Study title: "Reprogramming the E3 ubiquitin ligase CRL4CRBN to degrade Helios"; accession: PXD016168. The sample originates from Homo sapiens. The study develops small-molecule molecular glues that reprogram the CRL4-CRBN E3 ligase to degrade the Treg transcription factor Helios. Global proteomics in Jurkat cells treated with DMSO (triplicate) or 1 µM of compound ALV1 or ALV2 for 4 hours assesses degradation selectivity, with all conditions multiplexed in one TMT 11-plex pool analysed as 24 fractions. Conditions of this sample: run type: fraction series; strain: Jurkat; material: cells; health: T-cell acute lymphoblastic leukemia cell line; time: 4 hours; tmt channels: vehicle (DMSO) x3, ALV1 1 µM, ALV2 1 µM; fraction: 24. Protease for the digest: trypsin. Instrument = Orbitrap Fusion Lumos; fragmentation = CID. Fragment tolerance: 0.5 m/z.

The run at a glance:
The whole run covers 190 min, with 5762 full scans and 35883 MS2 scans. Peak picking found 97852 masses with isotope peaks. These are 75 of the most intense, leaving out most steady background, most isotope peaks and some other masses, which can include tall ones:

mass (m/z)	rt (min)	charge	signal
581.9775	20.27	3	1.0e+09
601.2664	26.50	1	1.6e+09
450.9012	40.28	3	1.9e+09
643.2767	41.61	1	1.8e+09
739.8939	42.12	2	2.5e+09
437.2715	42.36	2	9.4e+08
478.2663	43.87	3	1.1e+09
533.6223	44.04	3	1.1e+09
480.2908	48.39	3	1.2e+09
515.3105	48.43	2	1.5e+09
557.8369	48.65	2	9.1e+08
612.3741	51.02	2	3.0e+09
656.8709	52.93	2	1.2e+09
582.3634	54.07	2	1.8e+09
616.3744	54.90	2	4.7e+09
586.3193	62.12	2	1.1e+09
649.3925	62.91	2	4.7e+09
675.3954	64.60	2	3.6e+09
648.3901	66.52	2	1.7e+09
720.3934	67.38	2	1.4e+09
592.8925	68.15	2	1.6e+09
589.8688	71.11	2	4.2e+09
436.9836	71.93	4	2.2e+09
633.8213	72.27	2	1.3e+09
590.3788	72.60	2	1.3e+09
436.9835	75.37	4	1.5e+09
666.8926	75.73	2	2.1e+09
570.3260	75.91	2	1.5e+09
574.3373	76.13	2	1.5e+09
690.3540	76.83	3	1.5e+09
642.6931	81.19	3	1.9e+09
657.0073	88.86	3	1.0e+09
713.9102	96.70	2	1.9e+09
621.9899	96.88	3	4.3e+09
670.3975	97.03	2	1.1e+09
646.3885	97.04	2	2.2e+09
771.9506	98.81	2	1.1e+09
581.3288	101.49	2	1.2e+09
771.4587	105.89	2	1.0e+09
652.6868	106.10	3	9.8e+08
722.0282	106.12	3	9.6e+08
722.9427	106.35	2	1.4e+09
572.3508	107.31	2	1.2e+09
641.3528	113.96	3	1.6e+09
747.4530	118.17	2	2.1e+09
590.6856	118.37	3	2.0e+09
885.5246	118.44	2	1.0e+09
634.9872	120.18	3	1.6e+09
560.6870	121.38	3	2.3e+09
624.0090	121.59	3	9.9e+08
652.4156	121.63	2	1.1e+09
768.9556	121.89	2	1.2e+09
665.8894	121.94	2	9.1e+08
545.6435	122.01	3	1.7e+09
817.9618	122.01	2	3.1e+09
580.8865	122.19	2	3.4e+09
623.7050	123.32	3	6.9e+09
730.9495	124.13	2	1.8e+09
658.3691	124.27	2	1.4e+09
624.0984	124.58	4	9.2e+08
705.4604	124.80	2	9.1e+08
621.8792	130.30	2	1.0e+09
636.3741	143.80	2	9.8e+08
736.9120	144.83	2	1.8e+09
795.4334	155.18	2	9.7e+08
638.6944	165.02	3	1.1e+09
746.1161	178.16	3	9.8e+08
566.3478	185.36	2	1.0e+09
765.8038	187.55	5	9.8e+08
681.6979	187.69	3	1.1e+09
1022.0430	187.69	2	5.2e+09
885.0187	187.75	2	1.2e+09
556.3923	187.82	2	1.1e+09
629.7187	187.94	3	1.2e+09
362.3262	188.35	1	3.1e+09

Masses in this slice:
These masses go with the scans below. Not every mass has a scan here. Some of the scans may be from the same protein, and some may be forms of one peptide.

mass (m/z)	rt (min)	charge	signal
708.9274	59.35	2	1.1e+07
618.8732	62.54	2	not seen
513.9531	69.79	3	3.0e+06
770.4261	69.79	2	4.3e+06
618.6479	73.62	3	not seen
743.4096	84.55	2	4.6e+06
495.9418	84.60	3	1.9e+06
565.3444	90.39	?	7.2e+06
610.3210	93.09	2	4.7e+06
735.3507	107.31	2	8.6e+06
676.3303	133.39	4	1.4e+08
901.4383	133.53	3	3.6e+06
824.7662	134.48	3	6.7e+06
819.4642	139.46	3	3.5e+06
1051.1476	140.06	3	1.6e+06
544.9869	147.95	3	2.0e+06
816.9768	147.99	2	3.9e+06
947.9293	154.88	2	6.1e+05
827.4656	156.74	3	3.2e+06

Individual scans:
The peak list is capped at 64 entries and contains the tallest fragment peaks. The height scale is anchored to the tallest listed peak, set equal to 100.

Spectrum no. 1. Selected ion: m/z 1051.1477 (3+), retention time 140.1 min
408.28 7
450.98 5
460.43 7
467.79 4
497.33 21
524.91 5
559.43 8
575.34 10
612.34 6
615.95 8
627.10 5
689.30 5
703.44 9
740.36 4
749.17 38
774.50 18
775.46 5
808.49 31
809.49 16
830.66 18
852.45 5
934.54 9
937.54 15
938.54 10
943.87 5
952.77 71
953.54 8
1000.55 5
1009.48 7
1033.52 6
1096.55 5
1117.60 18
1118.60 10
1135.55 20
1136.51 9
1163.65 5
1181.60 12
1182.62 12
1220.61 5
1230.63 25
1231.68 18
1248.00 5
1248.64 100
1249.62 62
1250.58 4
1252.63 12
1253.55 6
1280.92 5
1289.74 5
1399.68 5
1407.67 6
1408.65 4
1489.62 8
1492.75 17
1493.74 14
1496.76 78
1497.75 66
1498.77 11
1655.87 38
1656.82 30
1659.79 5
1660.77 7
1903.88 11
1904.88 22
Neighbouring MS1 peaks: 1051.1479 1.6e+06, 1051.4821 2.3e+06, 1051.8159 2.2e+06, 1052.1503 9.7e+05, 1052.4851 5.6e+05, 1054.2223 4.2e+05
Interpretation: (+229.16)-TEDQAC(+57.02)GGSLPFYPFAEDEPVDQGHR, 0.99
From: SID1 transmembrane family member 2 (SIDT2, Q8NBJ9)
Marked peaks:
460.43  b2
467.79  b6^2
497.33  y4
524.91  b8^2
575.34  b3
612.34  y5
627.10  y11^2
703.44  b4
749.17  y13^2
774.50  b5
775.46  b5 M+1
808.49  y7
809.49  y7 M+1
830.66  y14^2
934.54  b6
937.54  y8
938.54  y8 M+1
952.77  y16^2
1117.60  b9-H2O
1118.60  b9-H2O M+1
1135.55  b9
1136.51  b9 M+1
1181.60  y10
1220.61  a10
1230.63  b10-H2O
1231.68  b10-H2O M+1
1248.64  b10
1249.62  b10 M+1
1252.63  y11
1253.55  y11 M+1
1399.68  y12
1492.75  b12
1493.74  b12 M+1
1496.76  y13
1497.75  y13 M+1
1655.87  b13
1656.82  b13 M+1
1659.79  y14
1903.88  y16

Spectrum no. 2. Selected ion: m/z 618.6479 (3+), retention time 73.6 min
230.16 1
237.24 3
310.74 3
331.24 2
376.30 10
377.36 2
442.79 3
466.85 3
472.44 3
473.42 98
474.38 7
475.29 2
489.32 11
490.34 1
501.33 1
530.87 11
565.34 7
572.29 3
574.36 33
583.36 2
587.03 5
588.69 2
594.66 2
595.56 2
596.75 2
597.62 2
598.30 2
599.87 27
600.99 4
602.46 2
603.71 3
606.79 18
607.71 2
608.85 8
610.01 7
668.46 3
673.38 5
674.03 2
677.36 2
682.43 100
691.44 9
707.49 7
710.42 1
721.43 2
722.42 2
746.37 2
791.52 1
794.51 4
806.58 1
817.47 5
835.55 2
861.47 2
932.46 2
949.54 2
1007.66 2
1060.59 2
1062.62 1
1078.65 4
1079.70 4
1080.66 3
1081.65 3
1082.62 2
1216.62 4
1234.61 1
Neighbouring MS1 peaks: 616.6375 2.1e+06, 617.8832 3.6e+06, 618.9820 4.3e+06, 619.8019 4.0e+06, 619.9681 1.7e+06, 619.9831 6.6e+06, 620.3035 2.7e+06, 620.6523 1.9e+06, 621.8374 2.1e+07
Interpretation: (+229.16)-C(+57.02)VPC(+57.02)ADQSSFPK(+229.16), 0.99
From: Serotransferrin (TF, Q29443, Bos taurus), a common contaminant
Marked peaks:
237.24  y2^2
310.74  y3^2
376.30  y1
377.36  y1 M+1
466.85  b6^2
473.42  y2
474.38  y2 M+1
489.32  b2
490.34  b2 M+1
530.87  b7^2
565.34  b8-H2O^2
574.36  b8^2
602.46  y3-H2O
608.85  b9-H2O^2
682.43  b10-H2O^2
691.44  b10^2
707.49  y4
746.37  b4
794.51  y5
817.47  b5
932.46  b6
1060.59  b7
1216.62  b9-H2O
1234.61  b9

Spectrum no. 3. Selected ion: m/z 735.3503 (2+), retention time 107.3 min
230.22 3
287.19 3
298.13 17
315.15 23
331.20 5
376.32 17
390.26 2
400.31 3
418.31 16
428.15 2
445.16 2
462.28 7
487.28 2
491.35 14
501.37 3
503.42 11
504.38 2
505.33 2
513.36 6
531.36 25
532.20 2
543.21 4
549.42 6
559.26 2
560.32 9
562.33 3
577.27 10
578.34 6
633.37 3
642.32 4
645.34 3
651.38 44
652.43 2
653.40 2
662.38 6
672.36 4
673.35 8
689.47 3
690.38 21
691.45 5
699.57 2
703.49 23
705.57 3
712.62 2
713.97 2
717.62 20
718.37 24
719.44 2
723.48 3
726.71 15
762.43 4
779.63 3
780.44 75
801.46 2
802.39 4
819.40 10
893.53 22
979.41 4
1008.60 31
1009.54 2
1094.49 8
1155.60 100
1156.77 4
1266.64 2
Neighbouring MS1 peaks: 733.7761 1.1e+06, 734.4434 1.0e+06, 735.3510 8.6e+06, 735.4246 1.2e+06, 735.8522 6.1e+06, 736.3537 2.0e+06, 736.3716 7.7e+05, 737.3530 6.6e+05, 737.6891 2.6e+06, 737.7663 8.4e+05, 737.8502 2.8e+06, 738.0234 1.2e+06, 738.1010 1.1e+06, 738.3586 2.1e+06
Interpretation: WQFDIEC(+57.02)DK(+229.16), 0.99
From: Mitotic spindle assembly checkpoint protein MAD2A (MAD2L1, Q13257)
Marked peaks:
287.19  a2
298.13  b2-NH3
315.15  b2
376.32  y1
445.16  b3-NH3
462.28  b3
491.35  y2
559.26  b4-H2O
560.32  b4-NH3
577.27  b4
642.32  y8^2
651.38  y3
652.43  y3 M+1
662.38  a5
672.36  b5-H2O
673.35  b5-NH3
690.38  b5
691.45  b5 M+1
726.71  prec-H2O^2
762.43  y4-H2O
780.44  y4
801.46  b6-H2O
802.39  b6-NH3
819.40  b6
893.53  y5
979.41  b7
1008.60  y6
1009.54  y6 M+1
1094.49  b8
1155.60  y7
1156.77  y7 M+1
1266.64  y8-NH3

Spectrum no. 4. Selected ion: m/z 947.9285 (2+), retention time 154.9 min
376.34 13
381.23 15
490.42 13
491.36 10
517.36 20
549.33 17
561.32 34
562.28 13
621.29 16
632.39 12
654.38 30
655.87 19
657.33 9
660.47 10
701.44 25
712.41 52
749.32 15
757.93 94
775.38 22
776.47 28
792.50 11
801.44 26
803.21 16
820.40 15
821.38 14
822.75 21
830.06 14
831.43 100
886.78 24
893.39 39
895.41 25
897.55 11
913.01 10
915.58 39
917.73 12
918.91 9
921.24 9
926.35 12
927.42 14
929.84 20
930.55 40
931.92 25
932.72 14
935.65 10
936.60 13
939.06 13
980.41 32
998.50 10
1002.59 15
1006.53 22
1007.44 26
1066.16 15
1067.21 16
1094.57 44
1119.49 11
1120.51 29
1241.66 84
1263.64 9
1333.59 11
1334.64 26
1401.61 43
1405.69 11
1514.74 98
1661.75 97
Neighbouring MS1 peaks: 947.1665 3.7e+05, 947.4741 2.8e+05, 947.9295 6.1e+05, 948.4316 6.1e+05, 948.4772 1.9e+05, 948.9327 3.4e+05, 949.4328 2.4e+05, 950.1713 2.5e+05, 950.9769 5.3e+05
Interpretation: (+229.16)-SVTDC(+57.02)TSNFC(+57.02)LFQS, 0.99
From: Serotransferrin (TF, Q29443, Bos taurus), a common contaminant
Marked peaks:
381.23  y3
517.36  b3
632.39  b4
654.38  y5
792.50  b5
801.44  y6
893.39  b6
915.58  y7
939.06  prec-H2O^2
980.41  b7
1002.59  y8
1094.57  b8
1241.66  b9
1263.64  y10
1401.61  b10
1514.74  b11
1661.75  b12

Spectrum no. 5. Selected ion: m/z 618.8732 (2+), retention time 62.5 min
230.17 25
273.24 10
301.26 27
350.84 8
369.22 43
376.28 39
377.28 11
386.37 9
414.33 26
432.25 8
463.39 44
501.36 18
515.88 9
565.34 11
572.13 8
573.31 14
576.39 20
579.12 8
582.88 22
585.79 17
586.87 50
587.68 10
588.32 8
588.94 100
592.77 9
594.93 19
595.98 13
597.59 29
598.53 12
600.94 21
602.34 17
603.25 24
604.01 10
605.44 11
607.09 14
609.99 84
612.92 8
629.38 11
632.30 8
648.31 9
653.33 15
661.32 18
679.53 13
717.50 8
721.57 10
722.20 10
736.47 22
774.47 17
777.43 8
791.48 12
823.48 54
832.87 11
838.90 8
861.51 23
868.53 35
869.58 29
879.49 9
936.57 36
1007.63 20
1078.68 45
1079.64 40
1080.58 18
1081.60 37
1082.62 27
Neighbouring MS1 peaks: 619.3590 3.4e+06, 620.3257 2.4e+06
Interpretation: (+229.16)-ALSC(+57.02)LSK(+229.16), 0.99
From: ATP-dependent RNA helicase DDX24 (DDX24, Q9GZR7)
Marked peaks:
273.24  a1
301.26  b1
376.28  y1
377.28  y1 M+1
386.37  a2
414.33  b2
463.39  y2
501.36  b3
576.39  y3
609.99  prec-H2O^2
661.32  b4
736.47  y4
774.47  b5
823.48  y5
861.51  b6
936.57  y6

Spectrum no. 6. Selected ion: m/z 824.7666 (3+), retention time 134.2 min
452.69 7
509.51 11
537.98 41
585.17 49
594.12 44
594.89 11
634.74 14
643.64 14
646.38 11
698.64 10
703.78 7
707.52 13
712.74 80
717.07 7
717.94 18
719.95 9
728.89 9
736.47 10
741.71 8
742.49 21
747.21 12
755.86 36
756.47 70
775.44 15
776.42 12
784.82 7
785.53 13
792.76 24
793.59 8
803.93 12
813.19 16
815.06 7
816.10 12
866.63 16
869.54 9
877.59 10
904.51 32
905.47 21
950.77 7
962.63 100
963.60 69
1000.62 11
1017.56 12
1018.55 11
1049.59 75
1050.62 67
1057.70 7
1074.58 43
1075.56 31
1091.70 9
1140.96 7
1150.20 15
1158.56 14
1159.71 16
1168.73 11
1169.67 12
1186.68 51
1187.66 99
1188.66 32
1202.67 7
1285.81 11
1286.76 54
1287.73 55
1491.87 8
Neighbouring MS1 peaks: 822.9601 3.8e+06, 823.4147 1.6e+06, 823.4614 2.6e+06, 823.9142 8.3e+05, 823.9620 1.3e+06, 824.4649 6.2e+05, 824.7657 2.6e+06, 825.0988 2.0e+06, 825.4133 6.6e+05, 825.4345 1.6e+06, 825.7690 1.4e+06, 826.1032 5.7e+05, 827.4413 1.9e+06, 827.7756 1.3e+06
Interpretation: (+229.16)-EASEEELGLVHSPEYVSLVR, 0.99
From: Polyamine deacetylase HDAC10 (HDAC10, Q969S8)
Marked peaks:
452.69  b6^2
509.51  b7^2
537.98  b8^2
594.12  y10^2
643.64  y11^2
646.38  b4
712.74  b11^2
728.89  y13^2
736.47  y6
755.86  b12^2
775.44  b5
784.82  y14^2
904.51  b6
905.47  b6 M+1
950.77  b15^2
962.63  y8
963.60  y8 M+1
1017.56  b7
1049.59  y9
1057.70  y19^2
1074.58  b8
1075.56  b8 M+1
1159.71  a9
1169.67  b9-H2O or y10-NH3
1186.68  y10
1187.66  b9
1188.66  b9 M+1
1285.81  y11
1286.76  b10
1287.73  b10 M+1

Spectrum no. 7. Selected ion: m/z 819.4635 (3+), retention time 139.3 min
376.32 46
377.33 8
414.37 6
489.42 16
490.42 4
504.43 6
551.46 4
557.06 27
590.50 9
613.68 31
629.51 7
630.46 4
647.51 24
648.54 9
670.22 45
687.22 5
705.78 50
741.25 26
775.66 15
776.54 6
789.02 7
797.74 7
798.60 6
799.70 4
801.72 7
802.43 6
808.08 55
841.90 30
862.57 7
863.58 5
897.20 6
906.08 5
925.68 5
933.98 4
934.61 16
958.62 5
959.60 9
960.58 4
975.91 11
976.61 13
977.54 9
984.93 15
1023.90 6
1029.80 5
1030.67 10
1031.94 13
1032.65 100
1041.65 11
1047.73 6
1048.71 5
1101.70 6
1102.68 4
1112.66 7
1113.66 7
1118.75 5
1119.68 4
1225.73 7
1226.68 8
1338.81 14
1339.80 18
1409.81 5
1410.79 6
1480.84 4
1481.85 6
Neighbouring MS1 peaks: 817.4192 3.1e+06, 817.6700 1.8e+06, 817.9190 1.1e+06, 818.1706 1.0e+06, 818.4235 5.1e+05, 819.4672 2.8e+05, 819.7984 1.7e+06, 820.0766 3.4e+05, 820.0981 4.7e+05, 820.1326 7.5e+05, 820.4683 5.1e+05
Interpretation: (+229.16)-ALPDGESNVLIAANSQGTIK(+229.16), 0.99
From: E3 ubiquitin-protein ligase COP1 (COP1, Q8NHY2)
Marked peaks:
376.32  y1
377.33  y1 M+1
414.37  b2
489.42  y2
490.42  y2 M+1
557.06  b9^2
590.50  y3
613.68  b10^2
629.51  y4-H2O
647.51  y4
648.54  y4 M+1
670.22  b11^2
705.78  b12^2
741.25  b13^2
775.66  y5
776.54  y5 M+1
789.02  b14-H2O^2
841.90  b15^2
862.57  y6
933.98  b17^2
958.62  y7-H2O
959.60  y7-NH3
960.58  y7-NH3 M+1
976.61  y7
977.54  y7 M+1
984.93  b18^2
1030.67  y8-NH3
1047.73  y8
1101.70  y9-NH3
1102.68  y9-NH3 M+1
1112.66  b9
1118.75  y9
1119.68  y9 M+1
1225.73  b10
1338.81  b11
1409.81  b12
1480.84  b13

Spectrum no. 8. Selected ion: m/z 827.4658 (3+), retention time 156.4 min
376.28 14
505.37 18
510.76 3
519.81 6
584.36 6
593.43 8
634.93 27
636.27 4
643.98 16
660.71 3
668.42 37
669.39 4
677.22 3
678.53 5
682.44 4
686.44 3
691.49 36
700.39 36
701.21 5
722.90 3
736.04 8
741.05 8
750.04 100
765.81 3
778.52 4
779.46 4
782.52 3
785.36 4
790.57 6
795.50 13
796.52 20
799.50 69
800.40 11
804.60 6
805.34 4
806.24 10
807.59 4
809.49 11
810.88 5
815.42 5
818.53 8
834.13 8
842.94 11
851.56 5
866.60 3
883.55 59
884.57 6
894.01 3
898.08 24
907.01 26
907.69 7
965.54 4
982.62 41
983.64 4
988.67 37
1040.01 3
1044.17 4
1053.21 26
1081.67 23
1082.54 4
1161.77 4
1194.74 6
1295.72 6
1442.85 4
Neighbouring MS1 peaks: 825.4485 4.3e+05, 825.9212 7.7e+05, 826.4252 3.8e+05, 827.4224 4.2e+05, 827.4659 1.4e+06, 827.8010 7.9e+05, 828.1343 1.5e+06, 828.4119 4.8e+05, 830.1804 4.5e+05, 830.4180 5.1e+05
Interpretation: (+229.16)-LTTPGTHTFTLVVSQYEK(+229.16), 0.99
From: Calpain-7 (CAPN7, Q9Y6W3)
Marked peaks:
376.28  y1
505.37  y2
519.81  b8^2
584.36  b9-H2O^2
593.43  b9^2
634.93  b10-H2O^2
643.98  b10^2
668.42  y3
669.39  y3 M+1
691.49  b11-H2O^2
700.39  b11^2
750.04  b12^2
778.52  y4-H2O
782.52  b6-H2O
796.52  y4
799.50  b13^2
842.94  b14^2
883.55  y5
884.57  y5 M+1
898.08  b15-H2O^2
907.01  b15^2
965.54  y6-NH3
982.62  y6
983.64  y6 M+1
988.67  b16^2
1053.21  b17^2
1081.67  y7
1082.54  y7 M+1
1194.74  y8
1295.72  y9
1442.85  y10

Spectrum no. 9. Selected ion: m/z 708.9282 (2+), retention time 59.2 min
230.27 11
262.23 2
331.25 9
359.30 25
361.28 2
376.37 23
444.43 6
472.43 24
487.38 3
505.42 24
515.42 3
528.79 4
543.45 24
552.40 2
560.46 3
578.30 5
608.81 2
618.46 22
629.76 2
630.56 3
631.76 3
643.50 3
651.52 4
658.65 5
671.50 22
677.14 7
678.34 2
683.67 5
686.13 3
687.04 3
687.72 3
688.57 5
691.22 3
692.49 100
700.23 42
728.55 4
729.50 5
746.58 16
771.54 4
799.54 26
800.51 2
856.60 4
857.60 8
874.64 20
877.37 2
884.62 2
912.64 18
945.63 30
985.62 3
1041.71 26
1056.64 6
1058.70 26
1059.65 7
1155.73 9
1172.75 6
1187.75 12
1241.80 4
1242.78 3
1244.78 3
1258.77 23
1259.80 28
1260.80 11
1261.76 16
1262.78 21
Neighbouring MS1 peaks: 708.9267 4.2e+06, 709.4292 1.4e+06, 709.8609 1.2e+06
Interpretation: (+229.16)-ELAQQIQ(+0.98)K(+229.16), 0.99
From: Eukaryotic initiation factor 4A-I (EIF4A1, P60842) (or a close relative)
Marked peaks:
331.25  a1
359.30  b1
376.37  y1
444.43  a2
472.43  b2
487.38  y2-H2O
505.42  y2
515.42  a3
543.45  b3
618.46  y3
643.50  a4
671.50  b4
700.23  prec-H2O^2
728.55  y4-H2O
729.50  y4-NH3
746.58  y4
771.54  a5
799.54  b5
800.51  b5 M+1
856.60  y5-H2O
857.60  y5-NH3
874.64  y5
884.62  a6
912.64  b6
945.63  y6
1041.71  b7
1058.70  y7
1059.65  y7 M+1

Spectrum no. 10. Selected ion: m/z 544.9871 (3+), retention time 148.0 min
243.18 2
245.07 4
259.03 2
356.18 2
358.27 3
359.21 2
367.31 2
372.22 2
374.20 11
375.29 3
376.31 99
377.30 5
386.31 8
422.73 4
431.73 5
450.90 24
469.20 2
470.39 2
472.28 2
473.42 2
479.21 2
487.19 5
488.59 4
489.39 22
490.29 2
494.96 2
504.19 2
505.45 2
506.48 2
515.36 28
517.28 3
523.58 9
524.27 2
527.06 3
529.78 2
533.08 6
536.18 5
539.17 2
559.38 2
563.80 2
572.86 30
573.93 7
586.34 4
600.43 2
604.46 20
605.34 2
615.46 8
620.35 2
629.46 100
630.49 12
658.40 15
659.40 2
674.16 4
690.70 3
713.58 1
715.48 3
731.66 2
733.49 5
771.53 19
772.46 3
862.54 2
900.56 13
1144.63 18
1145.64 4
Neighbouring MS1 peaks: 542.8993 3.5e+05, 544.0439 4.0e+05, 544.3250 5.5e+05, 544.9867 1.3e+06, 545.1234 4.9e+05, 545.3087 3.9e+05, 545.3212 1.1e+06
Interpretation: (+229.16)-ELSVLEEDIK(+229.16), 0.99
From: E3 ubiquitin-protein ligase COP1 (COP1, Q8NHY2)
Marked peaks:
358.27  y1-H2O
367.31  y4^2
376.31  y1
386.31  b5^2
422.73  y5-H2O^2
431.73  y5^2
450.90  b6^2
489.39  y2
490.29  y2 M+1
515.36  b7^2
559.38  b3
572.86  b8^2
586.34  y3-H2O
604.46  y3
605.34  y3 M+1
620.35  b9-H2O^2
629.46  b9^2
658.40  b4
659.40  b4 M+1
715.48  y4-H2O
733.49  y4
771.53  b5
772.46  b5 M+1
862.54  y5
900.56  b6
1144.63  b8
1145.64  b8 M+1

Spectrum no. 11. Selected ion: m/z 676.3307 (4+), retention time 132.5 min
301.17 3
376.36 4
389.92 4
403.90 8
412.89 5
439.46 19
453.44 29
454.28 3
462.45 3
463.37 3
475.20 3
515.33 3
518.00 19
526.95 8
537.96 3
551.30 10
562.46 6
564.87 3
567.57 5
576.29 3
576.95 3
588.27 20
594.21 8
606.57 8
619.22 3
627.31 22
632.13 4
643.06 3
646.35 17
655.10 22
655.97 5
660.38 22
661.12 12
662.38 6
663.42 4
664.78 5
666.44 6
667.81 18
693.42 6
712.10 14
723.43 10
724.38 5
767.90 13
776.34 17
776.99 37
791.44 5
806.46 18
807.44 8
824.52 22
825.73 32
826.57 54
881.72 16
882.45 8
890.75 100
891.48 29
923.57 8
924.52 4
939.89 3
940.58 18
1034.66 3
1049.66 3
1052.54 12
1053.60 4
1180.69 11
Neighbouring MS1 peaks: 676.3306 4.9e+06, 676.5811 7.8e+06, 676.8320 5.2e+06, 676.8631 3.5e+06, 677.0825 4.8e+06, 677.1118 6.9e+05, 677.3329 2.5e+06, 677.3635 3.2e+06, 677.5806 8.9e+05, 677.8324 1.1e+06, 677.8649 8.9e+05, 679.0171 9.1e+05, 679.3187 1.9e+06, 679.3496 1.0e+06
Interpretation: (+229.16)-YSWGTVEVENPHHC(+57.02)DFLNLR, 0.99
From: Septin-1 (SEPTIN1, Q8WYJ6)
Marked peaks:
515.33  y4
518.00  y12^3 or b7-H2O^2
526.95  b7^2
537.96  y8^2
551.30  y13^3
594.21  y14^3
606.57  y9^2
627.31  y15^3
655.10  y10^2
662.38  y5
666.44  b3
712.10  y11^2
723.43  b4
724.38  b4 M+1
776.34  y12^2
824.52  b5
825.73  y13^2
890.75  y14^2
923.57  b6
924.52  b6 M+1
939.89  y15^2
1052.54  b7
1053.60  b7 M+1

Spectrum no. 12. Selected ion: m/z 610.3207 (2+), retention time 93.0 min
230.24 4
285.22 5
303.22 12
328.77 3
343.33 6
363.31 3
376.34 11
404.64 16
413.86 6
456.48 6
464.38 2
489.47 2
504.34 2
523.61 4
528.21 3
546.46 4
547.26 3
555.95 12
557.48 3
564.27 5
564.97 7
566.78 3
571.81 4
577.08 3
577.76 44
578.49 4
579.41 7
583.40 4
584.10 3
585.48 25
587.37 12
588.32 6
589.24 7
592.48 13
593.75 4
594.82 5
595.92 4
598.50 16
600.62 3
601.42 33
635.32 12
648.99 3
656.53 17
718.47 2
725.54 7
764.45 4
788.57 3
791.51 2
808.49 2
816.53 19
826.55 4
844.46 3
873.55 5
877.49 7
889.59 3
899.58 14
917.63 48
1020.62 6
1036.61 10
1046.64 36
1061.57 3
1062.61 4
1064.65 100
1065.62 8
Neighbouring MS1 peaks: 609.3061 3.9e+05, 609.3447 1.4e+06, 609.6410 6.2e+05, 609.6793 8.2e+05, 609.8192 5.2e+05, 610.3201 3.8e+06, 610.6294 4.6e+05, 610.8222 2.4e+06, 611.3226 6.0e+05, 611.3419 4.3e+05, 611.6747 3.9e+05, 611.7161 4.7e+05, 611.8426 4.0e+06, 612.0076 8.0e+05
Interpretation: (+229.16)-LLEAC(+57.02)TFH, 0.99
From: Serotransferrin (TF, Q29443, Bos taurus), a common contaminant
Marked peaks:
285.22  y2-H2O
303.22  y2
343.33  b1
456.48  b2
557.48  a3
564.27  y4
585.48  b3
601.42  prec-H2O^2
635.32  y5
656.53  b4
764.45  y6
788.57  a5
816.53  b5
877.49  y7
889.59  a6
899.58  b6-H2O
917.63  b6
1036.61  a7
1046.64  b7-H2O
1064.65  b7
1065.62  b7 M+1

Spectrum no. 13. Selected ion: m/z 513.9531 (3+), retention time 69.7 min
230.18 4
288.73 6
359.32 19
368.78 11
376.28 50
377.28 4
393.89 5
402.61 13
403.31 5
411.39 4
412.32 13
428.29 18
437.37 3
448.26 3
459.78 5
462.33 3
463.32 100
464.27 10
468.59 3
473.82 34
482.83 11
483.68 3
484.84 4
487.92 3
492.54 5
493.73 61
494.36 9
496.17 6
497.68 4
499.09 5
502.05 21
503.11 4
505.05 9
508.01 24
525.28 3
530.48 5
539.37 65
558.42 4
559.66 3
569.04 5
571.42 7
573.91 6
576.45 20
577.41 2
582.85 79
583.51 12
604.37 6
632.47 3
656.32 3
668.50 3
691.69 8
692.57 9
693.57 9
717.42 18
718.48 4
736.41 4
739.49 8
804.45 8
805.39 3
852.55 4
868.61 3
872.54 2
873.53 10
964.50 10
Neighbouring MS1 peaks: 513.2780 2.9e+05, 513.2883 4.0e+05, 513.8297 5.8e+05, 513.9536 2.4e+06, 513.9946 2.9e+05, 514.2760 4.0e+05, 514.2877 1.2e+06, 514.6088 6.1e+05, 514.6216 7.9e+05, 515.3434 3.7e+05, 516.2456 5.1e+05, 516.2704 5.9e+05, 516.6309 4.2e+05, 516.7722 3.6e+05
Compared with scan 5, the neutral mass is about 303.11 Da heavier. Recurring here: that scan's y1, y2, y3 and y4. Moved by the same mass: scan 5's b1 to 604.37 (b4 here), b2 to 717.42 (b5 here), b3 to 804.45 (b6 here), b4 to 964.50 (b7 here).
Interpretation: (+229.16)-SESALSC(+57.02)LSK(+229.16), 0.99
From: ATP-dependent RNA helicase DDX24 (DDX24, Q9GZR7)
Marked peaks:
288.73  y3^2
359.32  b5^2
368.78  y4^2
376.28  y1
377.28  y1 M+1
402.61  b6^2
412.32  y5^2
428.29  b2-H2O
463.32  y2
464.27  y2 M+1
473.82  b7-H2O^2
482.83  b7^2
508.01  prec-H2O^3
539.37  b8^2
558.42  y3-H2O
576.45  y3
577.41  y3 M+1
582.85  b9^2
604.37  b4
717.42  b5
736.41  y4
804.45  b6
805.39  b6 M+1
964.50  b7

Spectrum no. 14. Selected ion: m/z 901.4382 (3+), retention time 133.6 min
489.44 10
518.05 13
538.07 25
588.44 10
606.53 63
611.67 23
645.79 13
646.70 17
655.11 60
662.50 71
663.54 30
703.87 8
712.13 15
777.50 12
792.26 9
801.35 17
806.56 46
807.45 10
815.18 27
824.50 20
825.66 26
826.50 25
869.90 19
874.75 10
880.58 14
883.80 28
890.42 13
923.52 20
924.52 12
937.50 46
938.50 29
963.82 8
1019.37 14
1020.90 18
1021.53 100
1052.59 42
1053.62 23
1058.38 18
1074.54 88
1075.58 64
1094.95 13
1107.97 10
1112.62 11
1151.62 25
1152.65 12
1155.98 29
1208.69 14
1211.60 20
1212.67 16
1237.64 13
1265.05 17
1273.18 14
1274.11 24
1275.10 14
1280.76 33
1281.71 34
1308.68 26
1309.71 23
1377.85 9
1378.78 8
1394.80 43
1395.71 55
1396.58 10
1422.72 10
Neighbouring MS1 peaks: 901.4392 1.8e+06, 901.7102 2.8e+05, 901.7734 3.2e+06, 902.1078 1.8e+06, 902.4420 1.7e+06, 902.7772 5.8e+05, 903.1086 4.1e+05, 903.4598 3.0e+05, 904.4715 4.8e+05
Same neutral mass as scan 11, at another charge. Recurring here: scan 11's b5, b6, b7, y5, y9^2, y10^2, y11^2 and y14^2.
Interpretation: (+229.16)-YSWGTVEVENPHHC(+57.02)DFLNLR, 0.99
From: Septin-1 (SEPTIN1, Q8WYJ6)
Marked peaks:
606.53  y9^2
655.11  y10^2
662.50  y5
663.54  y5 M+1
712.13  y11^2
777.50  y6
815.18  b12^2
824.50  b5
883.80  b13^2
890.42  y14^2
923.52  b6
924.52  b6 M+1
937.50  y7
938.50  y7 M+1
963.82  b14^2
1019.37  y17^2
1052.59  b7
1053.62  b7 M+1
1074.54  y8
1075.58  y8 M+1
1151.62  b8
1152.65  b8 M+1
1211.60  y9
1212.67  y9 M+1
1280.76  b9
1281.71  b9 M+1
1308.68  y10
1309.71  y10 M+1
1394.80  b10
1422.72  y11

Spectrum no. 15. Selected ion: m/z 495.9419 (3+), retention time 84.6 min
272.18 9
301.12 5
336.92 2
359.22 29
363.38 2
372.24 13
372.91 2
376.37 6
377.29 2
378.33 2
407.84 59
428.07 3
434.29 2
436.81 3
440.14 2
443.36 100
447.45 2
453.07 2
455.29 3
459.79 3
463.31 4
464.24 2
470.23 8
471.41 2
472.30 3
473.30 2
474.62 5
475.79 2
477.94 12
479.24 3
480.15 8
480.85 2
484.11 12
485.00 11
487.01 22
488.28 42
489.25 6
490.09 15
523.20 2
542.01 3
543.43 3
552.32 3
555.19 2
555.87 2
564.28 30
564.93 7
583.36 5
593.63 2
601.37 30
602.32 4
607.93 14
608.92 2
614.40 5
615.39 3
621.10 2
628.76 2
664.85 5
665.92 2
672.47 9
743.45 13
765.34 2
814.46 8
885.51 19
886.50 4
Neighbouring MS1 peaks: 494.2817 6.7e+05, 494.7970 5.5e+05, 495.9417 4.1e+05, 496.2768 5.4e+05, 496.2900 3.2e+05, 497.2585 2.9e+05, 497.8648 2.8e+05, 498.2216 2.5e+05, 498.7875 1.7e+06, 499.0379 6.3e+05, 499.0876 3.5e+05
Interpretation: (+229.16)-EALAEAALESPR, 0.99
From: Na(+)/H(+) exchange regulatory cofactor NHE-RF1 (NHERF1, O14745)
Marked peaks:
272.18  y2
336.92  y6^2
359.22  y3 or b1
372.24  y7^2
407.84  b6^2
436.81  y8^2
443.36  b7^2
470.23  y4-H2O
471.41  y4-H2O M+1
472.30  y9^2
488.28  y4
489.25  y4 M+1
490.09  prec-H2O^3
543.43  b3
564.28  y11^2 or b9^2
583.36  y5-H2O
601.37  y5
602.32  y5 M+1
607.93  b10^2
614.40  b4
672.47  y6
743.45  y7 or b5
814.46  b6
885.51  b7
886.50  b7 M+1

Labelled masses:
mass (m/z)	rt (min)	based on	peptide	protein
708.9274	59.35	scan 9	(+229.16)-ELAQQIQ(+0.98)K(+229.16)	EIF4A1 (or a close relative)
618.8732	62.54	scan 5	(+229.16)-ALSC(+57.02)LSK(+229.16)	DDX24
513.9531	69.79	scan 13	(+229.16)-SESALSC(+57.02)LSK(+229.16)	DDX24
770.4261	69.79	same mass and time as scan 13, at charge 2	(+229.16)-SESALSC(+57.02)LSK(+229.16)	DDX24
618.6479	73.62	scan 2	(+229.16)-C(+57.02)VPC(+57.02)ADQSSFPK(+229.16)	TF of Bos taurus, a contaminant
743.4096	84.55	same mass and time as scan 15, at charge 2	(+229.16)-EALAEAALESPR	NHERF1
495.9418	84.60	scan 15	(+229.16)-EALAEAALESPR	NHERF1
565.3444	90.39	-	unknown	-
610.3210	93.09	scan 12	(+229.16)-LLEAC(+57.02)TFH	TF of Bos taurus, a contaminant
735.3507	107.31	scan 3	WQFDIEC(+57.02)DK(+229.16)	MAD2L1
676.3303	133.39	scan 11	(+229.16)-YSWGTVEVENPHHC(+57.02)DFLNLR	SEPTIN1
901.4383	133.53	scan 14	(+229.16)-YSWGTVEVENPHHC(+57.02)DFLNLR	SEPTIN1
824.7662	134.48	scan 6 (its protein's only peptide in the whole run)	(+229.16)-EASEEELGLVHSPEYVSLVR	HDAC10 (rests on one peptide)
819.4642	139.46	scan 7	(+229.16)-ALPDGESNVLIAANSQGTIK(+229.16)	COP1
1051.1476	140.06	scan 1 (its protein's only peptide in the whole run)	(+229.16)-TEDQAC(+57.02)GGSLPFYPFAEDEPVDQGHR	SIDT2 (rests on one peptide)
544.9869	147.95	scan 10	(+229.16)-ELSVLEEDIK(+229.16)	COP1
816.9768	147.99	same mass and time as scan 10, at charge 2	(+229.16)-ELSVLEEDIK(+229.16)	COP1
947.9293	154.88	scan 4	(+229.16)-SVTDC(+57.02)TSNFC(+57.02)LFQS	TF of Bos taurus, a contaminant
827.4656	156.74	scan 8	(+229.16)-LTTPGTHTFTLVVSQYEK(+229.16)	CAPN7

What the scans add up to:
- Scans 2, 4 and 12: 3 peptides of Serotransferrin (TF, Q29443, Bos taurus), a common contaminant. These scans cover residues 176-187, 637-650 and 695-702 of its 704 residues.
- Scans 5 and 13: 2 peptides of ATP-dependent RNA helicase DDX24 (DDX24, Q9GZR7). These scans cover residues 826-835 of its 859 residues.
- Scans 7 and 10: 2 peptides of E3 ubiquitin-protein ligase COP1 (COP1, Q8NHY2). These scans cover residues 285-294 and 707-726 of its 731 residues.